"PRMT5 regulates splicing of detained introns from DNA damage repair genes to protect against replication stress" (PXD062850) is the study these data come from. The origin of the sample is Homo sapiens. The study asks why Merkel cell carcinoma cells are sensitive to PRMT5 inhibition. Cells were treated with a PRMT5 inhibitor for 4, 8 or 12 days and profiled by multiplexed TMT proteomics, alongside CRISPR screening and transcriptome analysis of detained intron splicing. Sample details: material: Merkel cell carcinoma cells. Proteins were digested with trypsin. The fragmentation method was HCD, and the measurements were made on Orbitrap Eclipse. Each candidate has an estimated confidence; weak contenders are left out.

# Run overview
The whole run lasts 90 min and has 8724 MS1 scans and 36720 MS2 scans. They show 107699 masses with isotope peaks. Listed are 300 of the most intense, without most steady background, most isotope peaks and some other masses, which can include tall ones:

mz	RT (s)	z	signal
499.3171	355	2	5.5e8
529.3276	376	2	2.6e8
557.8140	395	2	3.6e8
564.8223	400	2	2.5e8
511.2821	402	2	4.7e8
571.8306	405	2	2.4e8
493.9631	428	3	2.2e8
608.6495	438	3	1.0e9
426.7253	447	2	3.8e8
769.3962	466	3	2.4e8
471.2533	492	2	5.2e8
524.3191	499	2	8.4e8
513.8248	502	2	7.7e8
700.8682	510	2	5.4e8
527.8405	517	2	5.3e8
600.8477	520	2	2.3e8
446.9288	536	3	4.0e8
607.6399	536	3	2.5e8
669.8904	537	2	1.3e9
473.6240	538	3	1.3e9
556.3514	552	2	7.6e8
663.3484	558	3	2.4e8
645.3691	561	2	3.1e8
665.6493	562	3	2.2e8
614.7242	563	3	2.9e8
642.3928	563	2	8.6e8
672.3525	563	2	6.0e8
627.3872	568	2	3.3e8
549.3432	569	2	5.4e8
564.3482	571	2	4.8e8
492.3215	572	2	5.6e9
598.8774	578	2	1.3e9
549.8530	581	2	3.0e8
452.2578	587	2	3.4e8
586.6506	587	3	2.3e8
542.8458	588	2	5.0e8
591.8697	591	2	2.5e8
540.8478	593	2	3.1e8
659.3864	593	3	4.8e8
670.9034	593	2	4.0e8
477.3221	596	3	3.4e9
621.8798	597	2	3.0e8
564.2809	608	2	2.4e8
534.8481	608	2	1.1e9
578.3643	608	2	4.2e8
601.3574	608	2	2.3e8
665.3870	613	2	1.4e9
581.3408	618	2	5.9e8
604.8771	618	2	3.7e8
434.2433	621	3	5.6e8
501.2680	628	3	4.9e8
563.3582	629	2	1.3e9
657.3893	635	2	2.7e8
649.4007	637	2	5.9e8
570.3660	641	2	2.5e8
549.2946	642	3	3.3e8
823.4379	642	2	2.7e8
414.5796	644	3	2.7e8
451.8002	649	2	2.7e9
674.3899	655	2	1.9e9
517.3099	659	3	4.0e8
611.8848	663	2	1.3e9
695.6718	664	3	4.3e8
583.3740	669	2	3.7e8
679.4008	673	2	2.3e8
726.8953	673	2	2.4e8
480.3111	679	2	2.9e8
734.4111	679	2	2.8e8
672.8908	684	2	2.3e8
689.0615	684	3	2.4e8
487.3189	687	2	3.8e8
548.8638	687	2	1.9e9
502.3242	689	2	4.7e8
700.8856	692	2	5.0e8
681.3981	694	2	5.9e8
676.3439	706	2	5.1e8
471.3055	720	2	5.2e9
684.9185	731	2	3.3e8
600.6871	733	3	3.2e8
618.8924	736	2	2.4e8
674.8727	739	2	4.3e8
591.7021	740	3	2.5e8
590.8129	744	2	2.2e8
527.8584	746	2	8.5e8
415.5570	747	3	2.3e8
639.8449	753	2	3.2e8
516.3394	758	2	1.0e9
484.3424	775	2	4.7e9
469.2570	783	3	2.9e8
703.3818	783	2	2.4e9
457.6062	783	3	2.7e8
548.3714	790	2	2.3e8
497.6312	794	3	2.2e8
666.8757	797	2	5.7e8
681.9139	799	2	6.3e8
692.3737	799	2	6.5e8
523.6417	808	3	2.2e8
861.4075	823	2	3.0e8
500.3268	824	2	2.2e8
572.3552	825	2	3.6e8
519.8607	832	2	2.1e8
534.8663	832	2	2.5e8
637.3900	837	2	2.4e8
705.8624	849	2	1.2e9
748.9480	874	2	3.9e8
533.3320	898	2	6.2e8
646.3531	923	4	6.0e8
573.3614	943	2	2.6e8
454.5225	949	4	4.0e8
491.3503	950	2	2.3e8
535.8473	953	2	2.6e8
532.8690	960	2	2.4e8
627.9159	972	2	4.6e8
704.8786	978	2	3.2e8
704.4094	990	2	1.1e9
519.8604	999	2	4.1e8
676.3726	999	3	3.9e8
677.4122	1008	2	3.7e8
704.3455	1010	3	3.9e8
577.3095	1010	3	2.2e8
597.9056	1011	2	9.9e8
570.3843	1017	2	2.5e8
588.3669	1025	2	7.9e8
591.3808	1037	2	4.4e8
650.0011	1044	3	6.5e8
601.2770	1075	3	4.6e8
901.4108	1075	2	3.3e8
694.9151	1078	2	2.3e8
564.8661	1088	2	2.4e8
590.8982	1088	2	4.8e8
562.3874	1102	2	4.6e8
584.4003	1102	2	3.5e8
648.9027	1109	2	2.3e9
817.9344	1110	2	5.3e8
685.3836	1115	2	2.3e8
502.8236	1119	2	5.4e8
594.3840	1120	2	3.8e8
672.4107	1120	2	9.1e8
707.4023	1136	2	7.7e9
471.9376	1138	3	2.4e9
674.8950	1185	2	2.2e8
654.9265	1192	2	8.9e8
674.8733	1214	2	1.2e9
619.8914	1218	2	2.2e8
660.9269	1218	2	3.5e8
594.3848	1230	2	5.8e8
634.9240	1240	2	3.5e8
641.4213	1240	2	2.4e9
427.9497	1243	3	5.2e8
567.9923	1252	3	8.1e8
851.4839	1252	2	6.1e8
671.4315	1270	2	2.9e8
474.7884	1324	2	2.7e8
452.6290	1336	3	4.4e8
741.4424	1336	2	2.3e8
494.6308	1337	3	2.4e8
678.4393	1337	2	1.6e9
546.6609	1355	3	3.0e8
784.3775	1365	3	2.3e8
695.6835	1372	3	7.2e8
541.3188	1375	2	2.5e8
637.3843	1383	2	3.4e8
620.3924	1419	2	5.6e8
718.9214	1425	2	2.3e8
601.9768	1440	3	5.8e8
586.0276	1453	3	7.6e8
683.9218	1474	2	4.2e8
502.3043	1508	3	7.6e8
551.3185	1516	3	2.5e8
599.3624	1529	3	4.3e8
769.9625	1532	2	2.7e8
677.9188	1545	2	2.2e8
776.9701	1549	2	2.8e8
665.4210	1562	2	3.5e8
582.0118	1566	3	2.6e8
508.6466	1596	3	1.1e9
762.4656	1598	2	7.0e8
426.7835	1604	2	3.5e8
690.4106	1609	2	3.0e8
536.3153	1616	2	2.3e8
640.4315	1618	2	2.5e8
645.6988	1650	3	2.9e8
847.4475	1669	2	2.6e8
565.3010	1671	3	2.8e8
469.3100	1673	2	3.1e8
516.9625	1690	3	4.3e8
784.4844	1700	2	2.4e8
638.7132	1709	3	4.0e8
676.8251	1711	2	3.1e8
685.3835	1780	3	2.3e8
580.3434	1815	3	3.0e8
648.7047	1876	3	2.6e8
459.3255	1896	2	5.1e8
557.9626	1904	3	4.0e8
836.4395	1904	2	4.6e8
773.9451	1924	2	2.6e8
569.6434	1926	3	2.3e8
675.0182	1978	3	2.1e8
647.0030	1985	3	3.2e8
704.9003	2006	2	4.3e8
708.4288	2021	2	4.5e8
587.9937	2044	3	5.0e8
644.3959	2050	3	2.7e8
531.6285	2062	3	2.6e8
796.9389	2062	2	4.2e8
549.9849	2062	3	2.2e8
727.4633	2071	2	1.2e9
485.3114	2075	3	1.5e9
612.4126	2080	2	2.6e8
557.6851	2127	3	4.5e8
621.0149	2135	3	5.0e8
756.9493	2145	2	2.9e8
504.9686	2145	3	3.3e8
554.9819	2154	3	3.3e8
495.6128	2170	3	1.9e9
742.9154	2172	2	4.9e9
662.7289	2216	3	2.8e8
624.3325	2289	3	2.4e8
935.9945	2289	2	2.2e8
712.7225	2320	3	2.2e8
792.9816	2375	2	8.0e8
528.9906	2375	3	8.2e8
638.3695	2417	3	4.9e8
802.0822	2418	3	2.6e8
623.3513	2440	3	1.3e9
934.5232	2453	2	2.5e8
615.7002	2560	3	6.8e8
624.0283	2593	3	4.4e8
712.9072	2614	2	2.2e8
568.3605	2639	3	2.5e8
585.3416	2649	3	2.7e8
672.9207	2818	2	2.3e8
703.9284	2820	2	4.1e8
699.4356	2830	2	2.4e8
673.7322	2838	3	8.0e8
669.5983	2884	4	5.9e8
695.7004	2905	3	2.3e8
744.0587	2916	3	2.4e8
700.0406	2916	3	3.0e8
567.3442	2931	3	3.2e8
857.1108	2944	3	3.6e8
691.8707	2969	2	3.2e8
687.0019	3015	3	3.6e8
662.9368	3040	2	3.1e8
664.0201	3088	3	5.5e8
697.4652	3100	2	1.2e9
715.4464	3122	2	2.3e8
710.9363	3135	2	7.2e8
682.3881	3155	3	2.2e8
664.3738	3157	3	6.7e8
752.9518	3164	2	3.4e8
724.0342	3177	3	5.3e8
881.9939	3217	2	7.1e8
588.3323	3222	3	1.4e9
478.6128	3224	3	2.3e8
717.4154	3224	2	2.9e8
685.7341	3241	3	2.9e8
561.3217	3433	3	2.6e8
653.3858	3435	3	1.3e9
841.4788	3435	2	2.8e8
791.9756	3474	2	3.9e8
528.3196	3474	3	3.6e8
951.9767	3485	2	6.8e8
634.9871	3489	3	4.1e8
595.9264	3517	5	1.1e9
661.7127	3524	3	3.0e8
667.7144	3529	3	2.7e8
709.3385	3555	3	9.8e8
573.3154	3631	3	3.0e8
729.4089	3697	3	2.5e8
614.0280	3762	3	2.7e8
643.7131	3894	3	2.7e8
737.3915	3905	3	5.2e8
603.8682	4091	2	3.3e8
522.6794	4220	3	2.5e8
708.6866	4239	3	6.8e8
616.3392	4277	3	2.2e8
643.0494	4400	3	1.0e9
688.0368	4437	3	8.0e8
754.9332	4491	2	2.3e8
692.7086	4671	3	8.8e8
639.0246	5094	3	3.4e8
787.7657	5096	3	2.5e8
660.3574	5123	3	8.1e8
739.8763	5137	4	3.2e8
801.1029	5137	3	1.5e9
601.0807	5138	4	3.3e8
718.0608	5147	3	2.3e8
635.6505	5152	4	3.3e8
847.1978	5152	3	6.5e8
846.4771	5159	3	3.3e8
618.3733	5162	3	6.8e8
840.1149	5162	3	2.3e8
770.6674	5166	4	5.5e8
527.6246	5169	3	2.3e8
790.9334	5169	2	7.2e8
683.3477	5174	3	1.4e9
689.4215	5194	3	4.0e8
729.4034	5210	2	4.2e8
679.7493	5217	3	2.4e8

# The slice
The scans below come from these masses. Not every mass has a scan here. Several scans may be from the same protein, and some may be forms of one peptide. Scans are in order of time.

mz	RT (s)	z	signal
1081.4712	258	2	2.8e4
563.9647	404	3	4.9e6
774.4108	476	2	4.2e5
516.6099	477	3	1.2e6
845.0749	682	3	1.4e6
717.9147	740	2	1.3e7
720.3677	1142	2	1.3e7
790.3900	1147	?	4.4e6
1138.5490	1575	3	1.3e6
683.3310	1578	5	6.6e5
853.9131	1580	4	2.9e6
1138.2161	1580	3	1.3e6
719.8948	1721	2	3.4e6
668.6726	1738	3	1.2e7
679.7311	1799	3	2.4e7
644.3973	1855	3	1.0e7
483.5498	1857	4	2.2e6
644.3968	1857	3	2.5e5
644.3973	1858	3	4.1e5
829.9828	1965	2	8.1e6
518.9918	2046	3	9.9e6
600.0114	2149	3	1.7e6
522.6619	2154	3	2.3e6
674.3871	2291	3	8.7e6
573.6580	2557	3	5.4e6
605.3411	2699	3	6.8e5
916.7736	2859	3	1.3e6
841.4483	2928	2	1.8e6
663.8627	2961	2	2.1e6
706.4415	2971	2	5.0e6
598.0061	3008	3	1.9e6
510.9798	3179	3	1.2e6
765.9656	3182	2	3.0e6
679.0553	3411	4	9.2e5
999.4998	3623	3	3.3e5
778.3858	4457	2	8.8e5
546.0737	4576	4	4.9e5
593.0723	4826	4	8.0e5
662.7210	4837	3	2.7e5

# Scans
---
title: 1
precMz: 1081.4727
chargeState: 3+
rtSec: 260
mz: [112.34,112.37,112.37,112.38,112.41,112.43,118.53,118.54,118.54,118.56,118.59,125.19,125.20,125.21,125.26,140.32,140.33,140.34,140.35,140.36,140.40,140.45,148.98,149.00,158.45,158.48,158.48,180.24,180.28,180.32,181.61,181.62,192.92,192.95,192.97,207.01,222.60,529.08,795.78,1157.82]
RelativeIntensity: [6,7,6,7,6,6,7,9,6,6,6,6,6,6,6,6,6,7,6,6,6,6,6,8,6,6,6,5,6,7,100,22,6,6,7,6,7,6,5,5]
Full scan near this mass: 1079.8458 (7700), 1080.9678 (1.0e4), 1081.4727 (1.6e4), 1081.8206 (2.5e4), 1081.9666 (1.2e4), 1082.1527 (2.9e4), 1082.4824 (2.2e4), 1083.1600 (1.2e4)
Best hit: unknown

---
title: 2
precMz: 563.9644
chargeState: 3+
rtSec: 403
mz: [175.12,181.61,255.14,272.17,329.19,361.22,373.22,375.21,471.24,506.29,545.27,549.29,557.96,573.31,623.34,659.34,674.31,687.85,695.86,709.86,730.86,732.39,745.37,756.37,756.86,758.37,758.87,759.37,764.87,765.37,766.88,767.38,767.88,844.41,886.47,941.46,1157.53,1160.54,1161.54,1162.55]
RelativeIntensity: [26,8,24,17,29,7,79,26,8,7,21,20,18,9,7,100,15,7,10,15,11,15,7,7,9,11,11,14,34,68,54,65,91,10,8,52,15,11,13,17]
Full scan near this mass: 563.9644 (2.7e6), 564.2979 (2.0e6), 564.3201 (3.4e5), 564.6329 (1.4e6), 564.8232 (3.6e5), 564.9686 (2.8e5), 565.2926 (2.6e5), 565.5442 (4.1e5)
Best hit: [+304.2071]-GSGSRPGIEGDTPR
Reliability: 99%
Protein: Isoform LCRMP-4 of Dihydropyrimidinase-related protein 3 (DPYSL3, Q14195-2)
Fragment assignments: 175.12 (y1+); 272.17 (y2+); 373.22 (y3+); 545.27 (y5+); 674.31 (y6+); 844.41 (y8+); 941.46 (y9+); 471.24 (y9++); 549.29 (y10++); 506.29 (b3+); 375.21 (b5++); 573.31 (b9++); 659.34 (b11++); 709.86 (b12++); 255.14 (y2-NH3+); 732.39 (b5-NH3+); 886.47 (b7-NH3+); 557.96 (parent-H2O+++)

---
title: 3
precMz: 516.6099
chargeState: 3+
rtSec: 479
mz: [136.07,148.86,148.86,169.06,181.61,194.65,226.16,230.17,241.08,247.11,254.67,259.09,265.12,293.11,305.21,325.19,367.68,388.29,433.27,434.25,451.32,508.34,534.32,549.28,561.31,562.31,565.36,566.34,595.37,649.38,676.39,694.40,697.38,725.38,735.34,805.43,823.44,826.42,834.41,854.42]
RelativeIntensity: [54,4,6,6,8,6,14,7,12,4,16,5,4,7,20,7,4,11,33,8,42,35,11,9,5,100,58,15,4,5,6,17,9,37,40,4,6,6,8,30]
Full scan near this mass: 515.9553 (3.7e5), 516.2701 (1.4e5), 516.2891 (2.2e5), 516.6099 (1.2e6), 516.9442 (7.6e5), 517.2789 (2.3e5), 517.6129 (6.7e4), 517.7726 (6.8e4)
Best hit: [+304.2071]-QEYEEGGK[+304.2071]
Reliability: 99%
Protein: Actin-like protein 6A (ACTL6A, O96019) (or a close relative)
Fragment assignments: 451.32 (y1+); 226.16 (y1++); 508.34 (y2+); 254.67 (y2++); 565.36 (y3+); 694.40 (y4+); 823.44 (y5+); 433.27 (b1+); 562.31 (b2+); 725.38 (b3+); 854.42 (b4+); 676.39 (y4-H2O+); 805.43 (y5-H2O+); 534.32 (a2+); 697.38 (a3+); 826.42 (a4+); 241.08 (internal EE-H2O); 259.09 (internal EE); 265.12 (internal EY-CO); 293.11 (internal EY); 136.07 (imm. Y); 305.21 (tag ion)

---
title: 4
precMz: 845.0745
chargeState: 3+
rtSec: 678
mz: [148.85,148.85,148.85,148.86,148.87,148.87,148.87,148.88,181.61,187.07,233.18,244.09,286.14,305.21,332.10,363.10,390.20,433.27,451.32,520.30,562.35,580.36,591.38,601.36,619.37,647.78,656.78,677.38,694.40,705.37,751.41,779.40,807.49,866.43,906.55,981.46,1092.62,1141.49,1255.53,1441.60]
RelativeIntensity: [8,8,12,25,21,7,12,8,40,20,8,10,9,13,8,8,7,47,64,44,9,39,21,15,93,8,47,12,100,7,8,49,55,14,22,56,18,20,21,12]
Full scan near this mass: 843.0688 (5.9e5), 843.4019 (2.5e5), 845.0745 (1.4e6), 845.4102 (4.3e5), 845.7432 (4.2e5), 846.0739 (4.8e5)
Best hit: [+304.2071]-QSVC[+57.0215]SDC[+57.0215]NGEGEVINEK[+304.2071]
Reliability: 99%
Protein: DnaJ homolog subfamily A member 2 (DNAJA2, O60884)
Fragment assignments: 451.32 (y1+); 580.36 (y2+); 694.40 (y3+); 807.49 (y4+); 906.55 (y5+); 1092.62 (y7+); 433.27 (b1+); 520.30 (b2+); 619.37 (b3+); 779.40 (b4+); 866.43 (b5+); 981.46 (b6+); 1141.49 (b7+); 1255.53 (b8+); 1441.60 (b10+); 562.35 (y2-H2O+); 677.38 (y3-NH3+); 601.36 (b3-H2O+); 591.38 (a3+); 751.41 (a4+); 187.07 (internal GE); 244.09 (internal NE); 286.14 (internal GEV); 332.10 (internal C[+57.0215]NG); 363.10 (internal C[+57.0215]SD); 305.21 (tag ion)

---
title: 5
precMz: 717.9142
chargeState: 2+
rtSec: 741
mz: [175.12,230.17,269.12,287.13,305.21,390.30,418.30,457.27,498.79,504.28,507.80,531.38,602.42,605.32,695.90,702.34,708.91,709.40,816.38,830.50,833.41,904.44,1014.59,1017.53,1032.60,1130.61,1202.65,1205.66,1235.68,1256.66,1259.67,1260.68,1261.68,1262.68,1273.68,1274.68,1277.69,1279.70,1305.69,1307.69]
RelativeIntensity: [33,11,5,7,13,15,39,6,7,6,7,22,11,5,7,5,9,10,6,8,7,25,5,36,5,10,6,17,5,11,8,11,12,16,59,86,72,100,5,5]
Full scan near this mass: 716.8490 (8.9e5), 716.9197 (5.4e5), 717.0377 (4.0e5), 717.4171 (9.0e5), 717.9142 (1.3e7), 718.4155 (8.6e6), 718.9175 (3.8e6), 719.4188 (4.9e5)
Best hit: [+304.2071]-LIANNTTVER
Reliability: 99%
Protein: Actin-like protein 6A (ACTL6A, O96019)
Fragment assignments: 175.12 (y1+); 504.28 (y4+); 605.32 (y5+); 833.41 (y7+); 904.44 (y8+); 1017.53 (y9+); 418.30 (b1+); 531.38 (b2+); 602.42 (b3+); 830.50 (b5+); 1032.60 (b7+); 287.13 (y2-NH3+); 702.34 (y6-NH3+); 816.38 (y7-NH3+); 1014.59 (b7-H2O+); 390.30 (a1+); 708.91 (parent-H2O++); 709.40 (parent-NH3++); 305.21 (tag ion)

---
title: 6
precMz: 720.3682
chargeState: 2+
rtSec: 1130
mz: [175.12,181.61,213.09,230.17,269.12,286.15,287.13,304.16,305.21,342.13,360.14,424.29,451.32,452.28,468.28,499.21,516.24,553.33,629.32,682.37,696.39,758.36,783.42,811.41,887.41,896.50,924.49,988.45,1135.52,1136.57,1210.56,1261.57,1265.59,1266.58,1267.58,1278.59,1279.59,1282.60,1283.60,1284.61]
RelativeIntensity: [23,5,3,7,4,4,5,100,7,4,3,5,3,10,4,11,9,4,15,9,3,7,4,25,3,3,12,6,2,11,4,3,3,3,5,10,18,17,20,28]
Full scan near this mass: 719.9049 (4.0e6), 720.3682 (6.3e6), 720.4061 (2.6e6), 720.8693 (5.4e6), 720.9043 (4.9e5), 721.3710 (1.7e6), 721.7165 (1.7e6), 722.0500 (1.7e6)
Best hit: [+304.2071]-FTEELPDER
Reliability: 99%
Protein: KH homology domain-containing protein 4 (KHDC4, Q7Z7F0)
Fragment assignments: 175.12 (y1+); 304.16 (y2+); 516.24 (y4+); 629.32 (y5+); 758.36 (y6+); 887.41 (y7+); 988.45 (y8+); 452.28 (b1+); 553.33 (b2+); 682.37 (b3+); 811.41 (b4+); 924.49 (b5+); 1136.57 (b7+); 286.15 (y2-H2O+); 287.13 (y2-NH3+); 499.21 (y4-NH3+); 424.29 (a1+); 783.42 (a4+); 896.50 (a5+); 213.09 (internal PD); 342.13 (internal PDE); 360.14 (internal TEE); 305.21 (tag ion)

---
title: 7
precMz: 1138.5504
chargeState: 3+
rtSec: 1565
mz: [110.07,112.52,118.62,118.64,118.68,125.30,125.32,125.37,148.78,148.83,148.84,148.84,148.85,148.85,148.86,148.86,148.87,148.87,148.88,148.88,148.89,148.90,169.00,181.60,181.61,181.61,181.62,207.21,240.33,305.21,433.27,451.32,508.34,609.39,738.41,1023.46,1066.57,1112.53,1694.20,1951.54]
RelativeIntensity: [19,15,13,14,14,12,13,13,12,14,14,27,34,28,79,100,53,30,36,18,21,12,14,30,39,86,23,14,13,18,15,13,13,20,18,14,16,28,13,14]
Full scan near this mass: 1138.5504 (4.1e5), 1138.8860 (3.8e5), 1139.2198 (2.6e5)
Best hit: [+304.2071]-QGTFC[+57.0215]VDC[+57.0215]ETYHTAASTLGSQGQTGK[+304.2071] selected as M+1
Reliability: 90%
Protein: Mediator of RNA polymerase II transcription subunit 20 (MED20, Q9H944)
Fragment assignments: 451.32 (y1+); 508.34 (y2+); 609.39 (y3+); 1066.57 (y8+); 433.27 (b1+); 738.41 (b4+); 1112.53 (b7+); 1023.46 (b15++); 110.07 (imm. H); 305.21 (tag ion)

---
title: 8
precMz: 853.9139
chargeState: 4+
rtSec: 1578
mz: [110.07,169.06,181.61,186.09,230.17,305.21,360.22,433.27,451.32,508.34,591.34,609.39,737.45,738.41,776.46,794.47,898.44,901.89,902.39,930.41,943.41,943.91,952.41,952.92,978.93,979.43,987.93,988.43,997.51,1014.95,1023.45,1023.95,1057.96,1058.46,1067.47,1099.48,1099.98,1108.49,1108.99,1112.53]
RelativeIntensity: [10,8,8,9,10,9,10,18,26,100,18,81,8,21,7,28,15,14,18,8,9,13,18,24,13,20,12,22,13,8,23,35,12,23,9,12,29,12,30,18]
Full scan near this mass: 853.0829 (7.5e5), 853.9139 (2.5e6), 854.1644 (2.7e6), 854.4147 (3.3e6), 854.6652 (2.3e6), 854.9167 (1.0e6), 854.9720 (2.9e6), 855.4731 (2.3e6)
Best hit: [+304.2071]-QGTFC[+57.0215]VDC[+57.0215]ETYHTAASTLGSQGQTGK[+304.2071]
Reliability: 99%
Protein: Mediator of RNA polymerase II transcription subunit 20 (MED20, Q9H944)
Fragment assignments: 451.32 (y1+); 508.34 (y2+); 609.39 (y3+); 737.45 (y4+); 794.47 (y5+); 433.27 (b1+); 591.34 (b3+); 738.41 (b4+); 898.44 (b5+); 997.51 (b6+); 1112.53 (b7+); 901.89 (b12++); 952.41 (b13++); 987.93 (b14++); 1023.45 (b15++); 360.22 (y4-H2O++); 776.46 (y5-H2O+); 943.41 (b13-H2O++); 978.93 (b14-H2O++); 1014.95 (b15-NH3++); 1057.96 (b16-H2O++); 1108.49 (b17-H2O++); 1108.99 (b17-NH3++); 186.09 (internal QG); 110.07 (imm. H); 305.21 (tag ion); 902.39 (b12++ 13C); 943.91 (b13-H2O++ 13C); 952.92 (b13++ 13C); 979.43 (b14-H2O++ 13C); 988.43 (b14++ 13C); 1023.95 (b15++ 13C); 1058.46 (b16-H2O++ 13C)

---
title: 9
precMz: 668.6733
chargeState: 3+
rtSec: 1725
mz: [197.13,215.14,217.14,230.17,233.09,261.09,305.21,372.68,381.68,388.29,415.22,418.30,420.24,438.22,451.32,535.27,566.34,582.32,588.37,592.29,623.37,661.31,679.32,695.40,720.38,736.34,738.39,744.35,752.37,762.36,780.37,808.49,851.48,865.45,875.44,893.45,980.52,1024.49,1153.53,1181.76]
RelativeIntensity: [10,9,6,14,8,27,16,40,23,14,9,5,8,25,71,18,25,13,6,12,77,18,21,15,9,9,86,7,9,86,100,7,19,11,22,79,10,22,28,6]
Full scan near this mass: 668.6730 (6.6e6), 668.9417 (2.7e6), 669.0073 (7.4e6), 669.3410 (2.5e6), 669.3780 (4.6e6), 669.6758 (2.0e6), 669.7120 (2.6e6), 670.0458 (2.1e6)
Best hit: [+304.2071]-DDGSTLMEIDGDK[+304.2071]
Reliability: 99%
Protein: Actin-like protein 6A (ACTL6A, O96019)
Fragment assignments: 451.32 (y1+); 566.34 (y2+); 623.37 (y3+); 738.39 (y4+); 851.48 (y5+); 980.52 (y6+); 420.24 (b1+); 535.27 (b2+); 592.29 (b3+); 679.32 (b4+); 780.37 (b5+); 893.45 (b6+); 1024.49 (b7+); 1153.53 (b8+); 720.38 (y4-H2O+); 661.31 (b4-H2O+); 762.36 (b5-H2O+); 875.44 (b6-H2O+); 752.37 (a5+); 865.45 (a6+); 197.13 (internal TL-H2O); 215.14 (internal TL); 233.09 (internal ME-CO); 261.09 (internal ME); 305.21 (tag ion)

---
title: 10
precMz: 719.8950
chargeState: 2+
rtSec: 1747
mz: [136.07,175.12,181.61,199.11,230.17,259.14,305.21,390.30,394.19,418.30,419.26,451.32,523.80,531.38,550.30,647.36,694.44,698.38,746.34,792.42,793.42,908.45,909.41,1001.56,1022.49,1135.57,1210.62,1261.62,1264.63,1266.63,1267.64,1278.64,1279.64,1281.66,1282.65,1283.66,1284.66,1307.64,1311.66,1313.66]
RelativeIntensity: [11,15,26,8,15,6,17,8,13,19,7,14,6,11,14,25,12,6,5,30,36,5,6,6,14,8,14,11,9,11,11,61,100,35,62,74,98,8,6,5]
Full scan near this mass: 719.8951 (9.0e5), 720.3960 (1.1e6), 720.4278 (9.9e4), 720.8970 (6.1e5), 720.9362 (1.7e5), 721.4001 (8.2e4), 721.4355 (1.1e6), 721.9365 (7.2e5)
Best hit: [+304.2071]-NIDFELDIR
Reliability: 55%
Protein: Bridge-like lipid transfer protein family member 1 (BLTP1, Q2LD37), if the peptide is right
Fragment assignments: 175.12 (y1+); 792.42 (y6+); 419.26 (b1+); 647.36 (b3+); 305.21 (tag ion)

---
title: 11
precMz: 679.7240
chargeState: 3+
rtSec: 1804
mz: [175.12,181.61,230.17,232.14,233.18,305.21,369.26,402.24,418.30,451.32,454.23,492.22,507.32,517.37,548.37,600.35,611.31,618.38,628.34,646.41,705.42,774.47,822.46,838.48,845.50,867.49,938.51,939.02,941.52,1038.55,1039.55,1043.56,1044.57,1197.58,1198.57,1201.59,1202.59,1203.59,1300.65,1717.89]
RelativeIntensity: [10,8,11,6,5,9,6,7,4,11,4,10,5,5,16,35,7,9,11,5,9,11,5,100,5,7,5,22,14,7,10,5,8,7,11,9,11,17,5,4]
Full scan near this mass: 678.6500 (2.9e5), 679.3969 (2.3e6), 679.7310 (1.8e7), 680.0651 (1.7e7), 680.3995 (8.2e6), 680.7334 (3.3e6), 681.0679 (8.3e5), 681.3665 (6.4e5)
Best hit: [+304.2071]-K[+304.2071]FEADPLPENIR
Reliability: 99%
Protein: Phosphatidylinositol 4-kinase type 2-beta (PI4K2B, Q8TCG2)
Fragment assignments: 175.12 (y1+); 402.24 (y3+); 628.34 (y5+); 838.48 (y7+); 1300.65 (y11+); 369.26 (b1++); 507.32 (b3++); 600.35 (b5++); 705.42 (b7++); 611.31 (y5-NH3+); 454.23 (internal LPEN); 305.21 (tag ion)

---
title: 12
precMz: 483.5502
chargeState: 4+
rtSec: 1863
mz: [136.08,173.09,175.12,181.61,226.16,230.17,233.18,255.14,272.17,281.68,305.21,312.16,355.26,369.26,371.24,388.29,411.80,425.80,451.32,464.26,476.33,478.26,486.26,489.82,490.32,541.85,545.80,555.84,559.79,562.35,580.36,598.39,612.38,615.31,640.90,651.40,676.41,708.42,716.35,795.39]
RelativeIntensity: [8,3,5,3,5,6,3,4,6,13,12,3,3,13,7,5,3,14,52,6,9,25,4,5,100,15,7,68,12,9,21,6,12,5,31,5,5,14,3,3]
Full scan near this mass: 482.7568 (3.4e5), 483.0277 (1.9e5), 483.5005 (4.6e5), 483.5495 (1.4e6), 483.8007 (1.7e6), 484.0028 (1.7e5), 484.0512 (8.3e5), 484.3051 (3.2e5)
Best hit: [+304.2071]-K[+304.2071]LEMLGAEK[+304.2071]
Reliability: 99%
Protein: Mediator of RNA polymerase II transcription subunit 20 (MED20, Q9H944)
Fragment assignments: 451.32 (y1+); 226.16 (y1++); 580.36 (y2+); 651.40 (y3+); 708.42 (y4+); 369.26 (b1++); 425.80 (b2++); 490.32 (b3++); 555.84 (b4++); 612.38 (b5++); 640.90 (b6++); 676.41 (b7++); 562.35 (y2-H2O+); 281.68 (y2-H2O++); 305.21 (tag ion)

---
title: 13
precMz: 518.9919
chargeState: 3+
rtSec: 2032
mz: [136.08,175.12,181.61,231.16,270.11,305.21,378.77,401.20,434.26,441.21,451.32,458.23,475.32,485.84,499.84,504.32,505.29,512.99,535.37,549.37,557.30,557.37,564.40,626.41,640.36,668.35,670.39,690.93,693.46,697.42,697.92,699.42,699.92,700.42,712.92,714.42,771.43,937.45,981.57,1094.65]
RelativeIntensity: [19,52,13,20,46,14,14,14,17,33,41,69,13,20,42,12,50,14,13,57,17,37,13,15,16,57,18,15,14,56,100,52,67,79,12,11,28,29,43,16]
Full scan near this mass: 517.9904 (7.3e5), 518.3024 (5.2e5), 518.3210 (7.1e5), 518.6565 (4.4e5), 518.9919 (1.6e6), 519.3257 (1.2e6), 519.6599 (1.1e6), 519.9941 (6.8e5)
Best hit: [+304.2071]-RLPLTLVPGER
Reliability: 99%
Protein: N-alpha-acetyltransferase 16, NatA auxiliary subunit (NAA16, Q6N069)
Fragment assignments: 175.12 (y1+); 458.23 (y4+); 557.30 (y5+); 670.39 (y6+); 771.43 (y7+); 981.57 (y9+); 1094.65 (y10+); 231.16 (b1++); 499.84 (b6++); 549.37 (b7++); 626.41 (b9++); 690.93 (b10++); 441.21 (y4-NH3+); 557.37 (b2-NH3+); 512.99 (parent-H2O+++); 305.21 (tag ion)

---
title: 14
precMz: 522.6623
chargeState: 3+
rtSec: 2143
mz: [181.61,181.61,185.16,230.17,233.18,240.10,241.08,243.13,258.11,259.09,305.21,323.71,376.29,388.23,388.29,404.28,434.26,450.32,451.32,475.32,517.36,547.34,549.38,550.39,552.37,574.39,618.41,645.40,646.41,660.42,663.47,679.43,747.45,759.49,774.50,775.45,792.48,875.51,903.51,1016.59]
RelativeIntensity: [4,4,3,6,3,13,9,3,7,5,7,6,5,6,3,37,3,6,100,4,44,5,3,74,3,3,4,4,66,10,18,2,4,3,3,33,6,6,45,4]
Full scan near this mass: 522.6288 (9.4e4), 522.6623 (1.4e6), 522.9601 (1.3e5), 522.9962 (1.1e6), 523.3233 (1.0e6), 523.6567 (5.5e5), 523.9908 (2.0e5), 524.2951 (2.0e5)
Best hit: [+304.2071]-VLEEQLVK[+304.2071]
Reliability: 99%
Protein: Alpha-(1,6)-fucosyltransferase (FUT8, Q9BYC5)
Fragment assignments: 451.32 (y1+); 550.39 (y2+); 663.47 (y3+); 404.28 (b1+); 517.36 (b2+); 646.41 (b3+); 775.45 (b4+); 903.51 (b5+); 1016.59 (b6+); 774.50 (y4-NH3+); 376.29 (a1+); 618.41 (a3+); 747.45 (a4+); 875.51 (a5+); 240.10 (internal EQ-H2O); 241.08 (internal EE-H2O); 243.13 (internal LE); 258.11 (internal EQ); 259.09 (internal EE); 305.21 (tag ion)

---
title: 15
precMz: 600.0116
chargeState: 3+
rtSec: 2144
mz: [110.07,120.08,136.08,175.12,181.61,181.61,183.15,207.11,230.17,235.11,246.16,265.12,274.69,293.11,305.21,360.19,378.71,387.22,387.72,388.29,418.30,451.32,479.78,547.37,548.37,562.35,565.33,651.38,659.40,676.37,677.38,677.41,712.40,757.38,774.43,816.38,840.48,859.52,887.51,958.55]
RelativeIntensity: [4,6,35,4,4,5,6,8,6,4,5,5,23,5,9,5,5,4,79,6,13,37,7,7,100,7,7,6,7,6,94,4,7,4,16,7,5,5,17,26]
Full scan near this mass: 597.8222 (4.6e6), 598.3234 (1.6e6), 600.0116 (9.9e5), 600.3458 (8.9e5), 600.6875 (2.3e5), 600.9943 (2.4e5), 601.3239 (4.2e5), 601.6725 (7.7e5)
Best hit: [+304.2071]-IGSDPLAYEPK[+304.2071]
Reliability: 99%
Protein: Sodium/hydrogen exchanger 1 (SLC9A1, P19634)
Fragment assignments: 451.32 (y1+); 548.37 (y2+); 274.69 (y2++); 677.41 (y3+); 840.48 (y4+); 418.30 (b1+); 562.35 (b3+); 677.38 (b4+); 774.43 (b5+); 887.51 (b6+); 958.55 (b7+); 659.40 (y3-H2O+); 859.52 (a6+); 207.11 (internal AY-CO); 235.11 (internal AY); 265.12 (internal YE-CO); 293.11 (internal YE); 136.08 (imm. Y); 305.21 (tag ion)

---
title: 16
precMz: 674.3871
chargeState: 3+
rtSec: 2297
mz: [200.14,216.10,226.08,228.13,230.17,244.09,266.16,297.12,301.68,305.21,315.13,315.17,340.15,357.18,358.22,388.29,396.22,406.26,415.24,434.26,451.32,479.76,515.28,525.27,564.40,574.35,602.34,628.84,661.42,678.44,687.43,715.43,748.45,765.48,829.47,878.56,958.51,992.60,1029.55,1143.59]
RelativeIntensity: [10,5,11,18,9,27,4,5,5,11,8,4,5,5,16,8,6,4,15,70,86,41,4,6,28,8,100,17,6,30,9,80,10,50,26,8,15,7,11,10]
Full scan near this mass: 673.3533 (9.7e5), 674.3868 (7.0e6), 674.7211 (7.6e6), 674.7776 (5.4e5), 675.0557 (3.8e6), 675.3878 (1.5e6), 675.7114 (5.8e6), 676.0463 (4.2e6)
Best hit: [+304.2071]-EPALNEANLSNLK[+304.2071]
Reliability: 99%
Protein: Proteasome activator complex subunit 1 (PSME1, Q06323)
Fragment assignments: 451.32 (y1+); 564.40 (y2+); 678.44 (y3+); 765.48 (y4+); 878.56 (y5+); 992.60 (y6+); 434.26 (b1+); 602.34 (b3+); 715.43 (b4+); 829.47 (b5+); 958.51 (b6+); 1029.55 (b7+); 1143.59 (b8+); 661.42 (y3-NH3+); 748.45 (y4-NH3+); 406.26 (a1+); 574.35 (a3+); 687.43 (a4+); 200.14 (internal LN-CO); 216.10 (internal NE-CO); 226.08 (internal NE-H2O); 228.13 (internal LN); 244.09 (internal NE); 297.12 (internal NEA-H2O); 315.13 (internal NEA); 315.17 (internal NLS); 357.18 (internal LNE); 396.22 (internal PALN); 525.27 (internal PALNE); 305.21 (tag ion)

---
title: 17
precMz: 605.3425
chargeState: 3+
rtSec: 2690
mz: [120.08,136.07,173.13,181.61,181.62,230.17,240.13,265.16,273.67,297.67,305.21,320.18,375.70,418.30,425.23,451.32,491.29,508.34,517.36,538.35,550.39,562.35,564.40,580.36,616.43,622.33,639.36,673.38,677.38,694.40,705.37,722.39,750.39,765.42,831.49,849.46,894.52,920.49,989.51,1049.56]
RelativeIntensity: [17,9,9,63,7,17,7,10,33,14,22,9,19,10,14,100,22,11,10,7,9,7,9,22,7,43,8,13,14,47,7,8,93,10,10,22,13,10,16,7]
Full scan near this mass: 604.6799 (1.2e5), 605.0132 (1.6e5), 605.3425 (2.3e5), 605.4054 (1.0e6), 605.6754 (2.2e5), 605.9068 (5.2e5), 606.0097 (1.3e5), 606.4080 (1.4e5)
Best hit: [+304.2071]-WMQVASLNEK[+304.2071]
Reliability: 99%
Protein: Kelch-like protein 9 (KLHL9, Q9P2J3) (or a close relative)
Fragment assignments: 451.32 (y1+); 580.36 (y2+); 694.40 (y3+); 894.52 (y5+); 491.29 (b1+); 622.33 (b2+); 750.39 (b3+); 849.46 (b4+); 920.49 (b5+); 562.35 (y2-H2O+); 677.38 (y3-NH3+); 989.51 (b6-H2O+); 722.39 (a3+); 305.21 (tag ion)

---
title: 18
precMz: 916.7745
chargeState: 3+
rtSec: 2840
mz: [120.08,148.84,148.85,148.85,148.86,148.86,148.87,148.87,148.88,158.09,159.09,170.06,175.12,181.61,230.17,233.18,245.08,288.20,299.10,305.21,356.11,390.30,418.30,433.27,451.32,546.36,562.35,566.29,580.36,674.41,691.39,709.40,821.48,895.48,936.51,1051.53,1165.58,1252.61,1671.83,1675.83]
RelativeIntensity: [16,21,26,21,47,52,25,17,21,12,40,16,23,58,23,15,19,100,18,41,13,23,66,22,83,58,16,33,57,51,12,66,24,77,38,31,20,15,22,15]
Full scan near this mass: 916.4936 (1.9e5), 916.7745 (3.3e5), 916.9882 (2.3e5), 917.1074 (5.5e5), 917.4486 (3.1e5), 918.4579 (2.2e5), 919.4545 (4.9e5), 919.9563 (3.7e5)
Best hit: [+304.2071]-IQQFDDGGSDEEDIWEEK[+304.2071]
Reliability: 99%
Protein: Serine/threonine-protein phosphatase 6 regulatory subunit 3 (PPP6R3, Q5H9R7)
Fragment assignments: 451.32 (y1+); 580.36 (y2+); 709.40 (y3+); 895.48 (y4+); 418.30 (b1+); 546.36 (b2+); 674.41 (b3+); 821.48 (b4+); 936.51 (b5+); 1051.53 (b6+); 1165.58 (b8+); 1252.61 (b9+); 562.35 (y2-H2O+); 691.39 (y3-H2O+); 390.30 (a1+); 245.08 (internal DE); 120.08 (imm. F); 159.09 (imm. W); 305.21 (tag ion)

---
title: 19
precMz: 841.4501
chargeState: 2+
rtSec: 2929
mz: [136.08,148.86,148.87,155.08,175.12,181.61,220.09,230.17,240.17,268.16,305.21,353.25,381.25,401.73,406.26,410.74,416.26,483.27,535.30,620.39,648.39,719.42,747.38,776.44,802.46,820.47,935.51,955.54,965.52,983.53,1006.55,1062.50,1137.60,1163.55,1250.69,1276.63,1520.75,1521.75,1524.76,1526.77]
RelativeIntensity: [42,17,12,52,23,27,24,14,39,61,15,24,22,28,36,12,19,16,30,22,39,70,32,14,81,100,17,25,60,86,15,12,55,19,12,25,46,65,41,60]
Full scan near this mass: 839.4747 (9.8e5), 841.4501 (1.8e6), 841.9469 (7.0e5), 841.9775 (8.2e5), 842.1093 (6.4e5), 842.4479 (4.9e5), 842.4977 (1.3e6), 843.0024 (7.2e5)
Best hit: [+304.2071]-TLTWEAMEQIR
Reliability: 99%
Protein: Neugrin (NGRN, Q9NPE2)
Fragment assignments: 175.12 (y1+); 416.26 (y3+); 747.38 (y6+); 1062.50 (y8+); 1163.55 (y9+); 1276.63 (y10+); 406.26 (b1+); 620.39 (b3+); 935.51 (b5+); 1006.55 (b6+); 305.21 (tag ion)

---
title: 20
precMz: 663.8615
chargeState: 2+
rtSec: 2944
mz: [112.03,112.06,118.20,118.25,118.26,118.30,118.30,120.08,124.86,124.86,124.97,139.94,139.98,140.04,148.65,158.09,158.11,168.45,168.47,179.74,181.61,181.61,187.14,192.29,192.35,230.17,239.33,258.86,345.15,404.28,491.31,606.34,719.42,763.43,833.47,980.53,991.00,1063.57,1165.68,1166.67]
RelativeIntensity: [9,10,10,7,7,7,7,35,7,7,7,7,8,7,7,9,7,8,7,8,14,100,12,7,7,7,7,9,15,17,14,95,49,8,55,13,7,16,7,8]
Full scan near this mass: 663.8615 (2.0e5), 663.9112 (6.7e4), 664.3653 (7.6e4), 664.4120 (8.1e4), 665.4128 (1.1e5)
Best hit: [+304.2071]-VSDINFTLN
Reliability: 99%
Protein: Serine/threonine-protein phosphatase 6 regulatory subunit 3 (PPP6R3, Q5H9R7)
Fragment assignments: 404.28 (b1+); 491.31 (b2+); 606.34 (b3+); 719.42 (b4+); 833.47 (b5+); 980.53 (b6+); 1063.57 (b7-H2O+); 120.08 (imm. F)

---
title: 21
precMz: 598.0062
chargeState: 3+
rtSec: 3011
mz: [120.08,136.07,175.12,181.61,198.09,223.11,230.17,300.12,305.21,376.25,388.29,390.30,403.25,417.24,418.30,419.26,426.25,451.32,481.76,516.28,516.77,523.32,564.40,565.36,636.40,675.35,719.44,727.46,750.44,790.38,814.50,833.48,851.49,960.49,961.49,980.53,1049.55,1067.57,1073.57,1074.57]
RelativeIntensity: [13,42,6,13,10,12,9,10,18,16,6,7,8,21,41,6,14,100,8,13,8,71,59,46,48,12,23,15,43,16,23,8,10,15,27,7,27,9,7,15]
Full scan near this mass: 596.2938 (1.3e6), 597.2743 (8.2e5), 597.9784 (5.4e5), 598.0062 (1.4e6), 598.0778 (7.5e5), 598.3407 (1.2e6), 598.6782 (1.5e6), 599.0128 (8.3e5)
Best hit: [+304.2071]-AFPVLGIDYTHVR
Reliability: 99%
Protein: Sodium/hydrogen exchanger 1 (SLC9A1, P19634)
Fragment assignments: 175.12 (y1+); 675.35 (y5+); 790.38 (y6+); 960.49 (y8+); 1073.57 (y9+); 376.25 (b1+); 523.32 (b2+); 719.44 (b4+); 120.08 (imm. F); 136.07 (imm. Y); 305.21 (tag ion)

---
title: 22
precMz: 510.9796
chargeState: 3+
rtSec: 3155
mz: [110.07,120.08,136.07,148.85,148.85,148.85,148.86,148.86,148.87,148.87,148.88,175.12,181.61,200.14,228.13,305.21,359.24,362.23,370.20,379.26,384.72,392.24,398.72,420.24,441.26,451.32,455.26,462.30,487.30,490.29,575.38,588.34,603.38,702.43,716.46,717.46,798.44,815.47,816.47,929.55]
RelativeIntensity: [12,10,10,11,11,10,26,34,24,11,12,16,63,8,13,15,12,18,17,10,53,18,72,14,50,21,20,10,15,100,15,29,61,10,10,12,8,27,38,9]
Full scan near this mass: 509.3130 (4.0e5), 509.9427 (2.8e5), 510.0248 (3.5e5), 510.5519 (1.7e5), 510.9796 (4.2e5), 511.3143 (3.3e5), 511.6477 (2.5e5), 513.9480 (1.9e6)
Best hit: [+304.2071]-GQILNLTQALR
Reliability: 99%
Protein: Phosphatidylinositol 4-kinase type 2-beta (PI4K2B, Q8TCG2)
Fragment assignments: 175.12 (y1+); 359.24 (y3+); 487.30 (y4+); 588.34 (y5+); 815.47 (y7+); 362.23 (b1+); 490.29 (b2+); 603.38 (b3+); 716.46 (b4+); 798.44 (y7-NH3+); 462.30 (a2+); 575.38 (a3+); 305.21 (tag ion)

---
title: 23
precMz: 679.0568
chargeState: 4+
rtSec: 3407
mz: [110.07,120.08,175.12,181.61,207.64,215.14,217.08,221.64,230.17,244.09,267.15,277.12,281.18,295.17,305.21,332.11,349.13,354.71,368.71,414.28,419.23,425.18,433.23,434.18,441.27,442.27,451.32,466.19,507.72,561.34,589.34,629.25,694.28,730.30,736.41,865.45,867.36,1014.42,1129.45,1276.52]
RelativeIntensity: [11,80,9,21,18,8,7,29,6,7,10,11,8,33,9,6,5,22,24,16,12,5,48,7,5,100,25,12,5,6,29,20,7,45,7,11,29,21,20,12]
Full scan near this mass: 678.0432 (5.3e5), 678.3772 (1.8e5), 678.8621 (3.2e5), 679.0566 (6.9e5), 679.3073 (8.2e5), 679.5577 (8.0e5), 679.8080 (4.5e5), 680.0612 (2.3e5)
Best hit: [+304.2071]-HFFEITDDQFDFHTYC[+57.0215]MR
Reliability: 99%
Protein: N-alpha-acetyltransferase 16, NatA auxiliary subunit (NAA16, Q6N069)
Fragment assignments: 175.12 (y1+); 466.19 (y3+); 629.25 (y4+); 730.30 (y5+); 867.36 (y6+); 434.18 (y6++); 1014.42 (y7+); 507.72 (y7++); 1129.45 (y8+); 1276.52 (y9+); 442.27 (b1+); 221.64 (b1++); 589.34 (b2+); 295.17 (b2++); 736.41 (b3+); 368.71 (b3++); 865.45 (b4+); 433.23 (b4++); 425.18 (y6-H2O++); 694.28 (y10-NH3++); 414.28 (a1+); 561.34 (a2+); 215.14 (internal IT); 217.08 (internal TD); 244.09 (internal DQ); 277.12 (internal FE); 332.11 (internal TDD); 110.07 (imm. H); 120.08 (imm. F); 305.21 (tag ion)

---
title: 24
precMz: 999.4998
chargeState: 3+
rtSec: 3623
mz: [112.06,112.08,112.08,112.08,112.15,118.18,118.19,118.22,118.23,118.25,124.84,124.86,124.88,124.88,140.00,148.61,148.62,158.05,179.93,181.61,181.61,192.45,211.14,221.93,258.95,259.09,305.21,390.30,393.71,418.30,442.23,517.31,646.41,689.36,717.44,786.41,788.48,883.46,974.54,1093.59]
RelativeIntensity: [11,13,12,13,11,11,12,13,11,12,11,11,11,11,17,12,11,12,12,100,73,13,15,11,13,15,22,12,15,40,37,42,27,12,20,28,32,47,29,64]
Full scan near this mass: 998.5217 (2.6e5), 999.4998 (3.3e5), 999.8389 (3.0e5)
Best hit: [+304.2071]-LLDAAGEEGEAGDEELPLPPGDVGVSR
Reliability: 90%
Protein: Phosphatidylinositol 4-kinase type 2-beta (PI4K2B, Q8TCG2)
Fragment assignments: 517.31 (y5+); 689.36 (y7+); 786.41 (y8+); 393.71 (y8++); 883.46 (y9+); 442.23 (y9++); 1093.59 (y11+); 418.30 (b1+); 646.41 (b3+); 717.44 (b4+); 788.48 (b5+); 974.54 (b7+); 390.30 (a1+); 211.14 (internal LP); 259.09 (internal EE); 305.21 (tag ion)

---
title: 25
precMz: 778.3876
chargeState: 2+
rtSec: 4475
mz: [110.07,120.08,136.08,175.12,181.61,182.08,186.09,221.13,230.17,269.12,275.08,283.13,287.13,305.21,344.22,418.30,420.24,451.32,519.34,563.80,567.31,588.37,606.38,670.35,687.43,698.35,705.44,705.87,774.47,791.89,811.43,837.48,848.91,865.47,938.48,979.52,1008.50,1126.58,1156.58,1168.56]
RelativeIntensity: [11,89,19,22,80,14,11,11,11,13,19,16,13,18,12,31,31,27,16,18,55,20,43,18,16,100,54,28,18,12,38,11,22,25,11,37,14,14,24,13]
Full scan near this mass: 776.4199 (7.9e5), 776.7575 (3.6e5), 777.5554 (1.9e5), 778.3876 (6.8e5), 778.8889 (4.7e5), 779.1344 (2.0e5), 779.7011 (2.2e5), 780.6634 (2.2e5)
Best hit: [+304.2071]-ITSVC[+57.0215]NFFTY
Reliability: 99%
Protein: Rab-3A-interacting protein (RAB3IP, Q96QF0)
Fragment assignments: 182.08 (y1+); 283.13 (y2+); 418.30 (b1+); 519.34 (b2+); 606.38 (b3+); 705.44 (b4+); 865.47 (b5+); 979.52 (b6+); 1126.58 (b7+); 588.37 (b3-H2O+); 687.43 (b4-H2O+); 837.48 (a5+); 120.08 (imm. F); 136.08 (imm. Y); 305.21 (tag ion)

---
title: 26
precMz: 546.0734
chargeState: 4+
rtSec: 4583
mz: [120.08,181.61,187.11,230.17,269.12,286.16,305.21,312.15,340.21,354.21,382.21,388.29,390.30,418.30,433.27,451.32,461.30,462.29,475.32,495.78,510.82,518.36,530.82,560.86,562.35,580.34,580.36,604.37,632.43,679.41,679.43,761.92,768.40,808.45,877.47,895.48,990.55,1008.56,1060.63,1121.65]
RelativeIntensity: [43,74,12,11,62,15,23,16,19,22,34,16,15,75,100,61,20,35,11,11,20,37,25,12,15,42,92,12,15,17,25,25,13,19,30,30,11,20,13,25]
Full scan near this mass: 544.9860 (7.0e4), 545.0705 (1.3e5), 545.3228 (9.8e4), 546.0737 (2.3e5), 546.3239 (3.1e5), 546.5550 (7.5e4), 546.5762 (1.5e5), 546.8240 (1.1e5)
Best hit: [+304.2071]-QFVESLLPGNLVEK[+304.2071]
Reliability: 99%
Protein: DnaJ homolog subfamily C member 16 (DNAJC16, Q9Y2G8)
Fragment assignments: 451.32 (y1+); 580.36 (y2+); 679.43 (y3+); 1060.63 (y7+); 530.82 (y7++); 433.27 (b1+); 580.34 (b2+); 679.41 (b3+); 808.45 (b4+); 895.48 (b5+); 1008.56 (b6+); 1121.65 (b7+); 562.35 (y2-H2O+); 877.47 (b5-H2O+); 990.55 (b6-H2O+); 269.12 (internal PGN); 382.21 (internal LPGN); 120.08 (imm. F); 305.21 (tag ion)

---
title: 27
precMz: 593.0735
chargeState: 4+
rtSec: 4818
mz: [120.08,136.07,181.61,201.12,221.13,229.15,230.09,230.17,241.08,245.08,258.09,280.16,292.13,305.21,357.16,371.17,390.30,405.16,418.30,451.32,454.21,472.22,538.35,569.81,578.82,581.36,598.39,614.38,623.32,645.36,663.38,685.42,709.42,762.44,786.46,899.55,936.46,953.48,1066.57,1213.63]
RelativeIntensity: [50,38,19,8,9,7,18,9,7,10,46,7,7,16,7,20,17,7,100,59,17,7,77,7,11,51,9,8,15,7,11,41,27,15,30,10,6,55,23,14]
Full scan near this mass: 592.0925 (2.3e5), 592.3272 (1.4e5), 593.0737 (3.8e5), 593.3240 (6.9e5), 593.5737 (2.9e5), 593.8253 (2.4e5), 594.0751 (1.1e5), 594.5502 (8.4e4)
Best hit: [+304.2071]-IYQEDIFPC[+57.0215]LTFSK[+304.2071]
Reliability: 99%
Protein: Rab-3A-interacting protein (RAB3IP, Q96QF0)
Fragment assignments: 451.32 (y1+); 538.35 (y2+); 685.42 (y3+); 786.46 (y4+); 899.55 (y5+); 578.82 (y7++); 418.30 (b1+); 581.36 (b2+); 709.42 (b3+); 953.48 (b5+); 1066.57 (b6+); 1213.63 (b7+); 569.81 (y7-H2O++); 936.46 (b5-NH3+); 390.30 (a1+); 230.09 (internal PC[+57.0215]-CO); 245.08 (internal ED); 258.09 (internal PC[+57.0215]); 292.13 (internal YQ); 371.17 (internal PC[+57.0215]L); 405.16 (internal FPC[+57.0215]); 472.22 (internal PC[+57.0215]LT); 120.08 (imm. F); 136.07 (imm. Y); 305.21 (tag ion)

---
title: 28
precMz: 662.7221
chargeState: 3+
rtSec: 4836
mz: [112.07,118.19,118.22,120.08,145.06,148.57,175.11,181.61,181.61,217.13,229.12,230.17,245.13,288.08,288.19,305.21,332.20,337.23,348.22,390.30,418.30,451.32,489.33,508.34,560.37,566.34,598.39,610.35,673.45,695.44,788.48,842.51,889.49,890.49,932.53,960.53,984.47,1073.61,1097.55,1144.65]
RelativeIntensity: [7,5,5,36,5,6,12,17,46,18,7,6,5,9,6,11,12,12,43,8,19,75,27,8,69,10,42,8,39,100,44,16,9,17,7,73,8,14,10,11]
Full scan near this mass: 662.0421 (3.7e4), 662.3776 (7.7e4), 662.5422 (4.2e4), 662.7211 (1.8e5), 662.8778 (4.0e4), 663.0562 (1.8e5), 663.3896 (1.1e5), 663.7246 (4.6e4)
Best hit: [+304.2071]-IAAIDN[+0.9840]GLAFPFK[+304.2071]
Reliability: 95%
Protein: Phosphatidylinositol 4-kinase type 2-beta (PI4K2B, Q8TCG2)
Fragment assignments: 451.32 (y1+); 598.39 (y2+); 695.44 (y3+); 348.22 (y3++); 842.51 (y4+); 418.30 (b1+); 489.33 (b2+); 560.37 (b3+); 673.45 (b4+); 788.48 (b5+); 960.53 (b7+); 1073.61 (b8+); 1144.65 (b9+); 390.30 (a1+); 932.53 (a7+); 217.13 (internal FP-CO); 229.12 (internal ID); 245.13 (internal FP); 288.08 (internal DN[+0.9840]G); 120.08 (imm. F); 305.21 (tag ion)

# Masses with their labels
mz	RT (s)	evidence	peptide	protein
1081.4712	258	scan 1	not assigned	-
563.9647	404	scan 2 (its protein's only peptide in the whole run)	[+304.2071]-GSGSRPGIEGDTPR	DPYSL3 (rests on one peptide)
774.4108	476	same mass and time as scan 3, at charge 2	[+304.2071]-QEYEEGGK[+304.2071]	ACTL6A (or a close relative)
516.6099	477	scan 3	[+304.2071]-QEYEEGGK[+304.2071]	ACTL6A (or a close relative)
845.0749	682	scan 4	[+304.2071]-QSVC[+57.0215]SDC[+57.0215]NGEGEVINEK[+304.2071]	DNAJA2
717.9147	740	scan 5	[+304.2071]-LIANNTTVER	ACTL6A
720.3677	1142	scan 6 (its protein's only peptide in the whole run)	[+304.2071]-FTEELPDER	KHDC4 (rests on one peptide)
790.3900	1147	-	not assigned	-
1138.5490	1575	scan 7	[+304.2071]-QGTFC[+57.0215]VDC[+57.0215]ETYHTAASTLGSQGQTGK[+304.2071] selected as M+1	MED20
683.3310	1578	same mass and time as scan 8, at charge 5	[+304.2071]-QGTFC[+57.0215]VDC[+57.0215]ETYHTAASTLGSQGQTGK[+304.2071]	MED20
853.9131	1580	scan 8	[+304.2071]-QGTFC[+57.0215]VDC[+57.0215]ETYHTAASTLGSQGQTGK[+304.2071]	MED20
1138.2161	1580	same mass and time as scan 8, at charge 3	[+304.2071]-QGTFC[+57.0215]VDC[+57.0215]ETYHTAASTLGSQGQTGK[+304.2071]	MED20
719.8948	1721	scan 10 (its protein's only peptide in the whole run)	[+304.2071]-NIDFELDIR (uncertain)	BLTP1, if the peptide is right (rests on one peptide)
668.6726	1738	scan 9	[+304.2071]-DDGSTLMEIDGDK[+304.2071]	ACTL6A
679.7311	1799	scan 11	[+304.2071]-K[+304.2071]FEADPLPENIR	PI4K2B
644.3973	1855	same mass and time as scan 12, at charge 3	[+304.2071]-K[+304.2071]LEMLGAEK[+304.2071]	MED20
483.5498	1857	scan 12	[+304.2071]-K[+304.2071]LEMLGAEK[+304.2071]	MED20
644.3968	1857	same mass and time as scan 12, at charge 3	[+304.2071]-K[+304.2071]LEMLGAEK[+304.2071]	MED20
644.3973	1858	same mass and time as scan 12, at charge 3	[+304.2071]-K[+304.2071]LEMLGAEK[+304.2071]	MED20
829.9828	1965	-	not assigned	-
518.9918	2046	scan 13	[+304.2071]-RLPLTLVPGER	NAA16
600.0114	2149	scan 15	[+304.2071]-IGSDPLAYEPK[+304.2071]	SLC9A1
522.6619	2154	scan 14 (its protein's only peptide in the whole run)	[+304.2071]-VLEEQLVK[+304.2071]	FUT8 (rests on one peptide)
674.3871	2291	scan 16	[+304.2071]-EPALNEANLSNLK[+304.2071]	PSME1
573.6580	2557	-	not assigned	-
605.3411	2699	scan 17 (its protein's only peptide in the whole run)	[+304.2071]-WMQVASLNEK[+304.2071]	KLHL9 (or a close relative) (rests on one peptide)
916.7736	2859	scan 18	[+304.2071]-IQQFDDGGSDEEDIWEEK[+304.2071]	PPP6R3
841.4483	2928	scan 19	[+304.2071]-TLTWEAMEQIR	NGRN
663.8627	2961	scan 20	[+304.2071]-VSDINFTLN	PPP6R3
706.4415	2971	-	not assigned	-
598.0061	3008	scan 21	[+304.2071]-AFPVLGIDYTHVR	SLC9A1
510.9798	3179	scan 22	[+304.2071]-GQILNLTQALR	PI4K2B
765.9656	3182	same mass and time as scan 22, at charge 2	[+304.2071]-GQILNLTQALR	PI4K2B
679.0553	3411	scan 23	[+304.2071]-HFFEITDDQFDFHTYC[+57.0215]MR	NAA16
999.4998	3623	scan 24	[+304.2071]-LLDAAGEEGEAGDEELPLPPGDVGVSR	PI4K2B
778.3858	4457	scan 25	[+304.2071]-ITSVC[+57.0215]NFFTY	RAB3IP
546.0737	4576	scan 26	[+304.2071]-QFVESLLPGNLVEK[+304.2071]	DNAJC16
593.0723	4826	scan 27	[+304.2071]-IYQEDIFPC[+57.0215]LTFSK[+304.2071]	RAB3IP
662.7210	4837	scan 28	[+304.2071]-IAAIDN[+0.9840]GLAFPFK[+304.2071]	PI4K2B

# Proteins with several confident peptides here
- Scans 3, 5 and 9: 3 peptides of Actin-like protein 6A (ACTL6A, O96019). These scans cover residues 48-60, 380-389 and 414-421 of its 429 residues. 1 of the peptides could also come from a close relative.
- Scans 7, 8 and 12: 2 peptides of Mediator of RNA polymerase II transcription subunit 20 (MED20, Q9H944). These scans cover residues 27-61 of its 212 residues.
- Scans 11, 22, 24 and 28: 4 peptides of Phosphatidylinositol 4-kinase type 2-beta (PI4K2B, Q8TCG2). These scans cover residues 49-75, 272-283, 340-352 and 423-433 of its 481 residues.
- Scans 13 and 23: 2 peptides of N-alpha-acetyltransferase 16, NatA auxiliary subunit (NAA16, Q6N069). These scans cover residues 295-305 and 514-531 of its 864 residues.
- Scans 15 and 21: 2 peptides of Sodium/hydrogen exchanger 1 (SLC9A1, P19634). These scans cover residues 88-100 and 701-711 of its 815 residues.
- Scans 18 and 20: 2 peptides of Serine/threonine-protein phosphatase 6 regulatory subunit 3 (PPP6R3, Q5H9R7). These scans cover residues 583-591 and 609-626 of its 873 residues.
- Scans 25 and 27: 2 peptides of Rab-3A-interacting protein (RAB3IP, Q96QF0). These scans cover residues 340-353 and 427-436 of its 476 residues.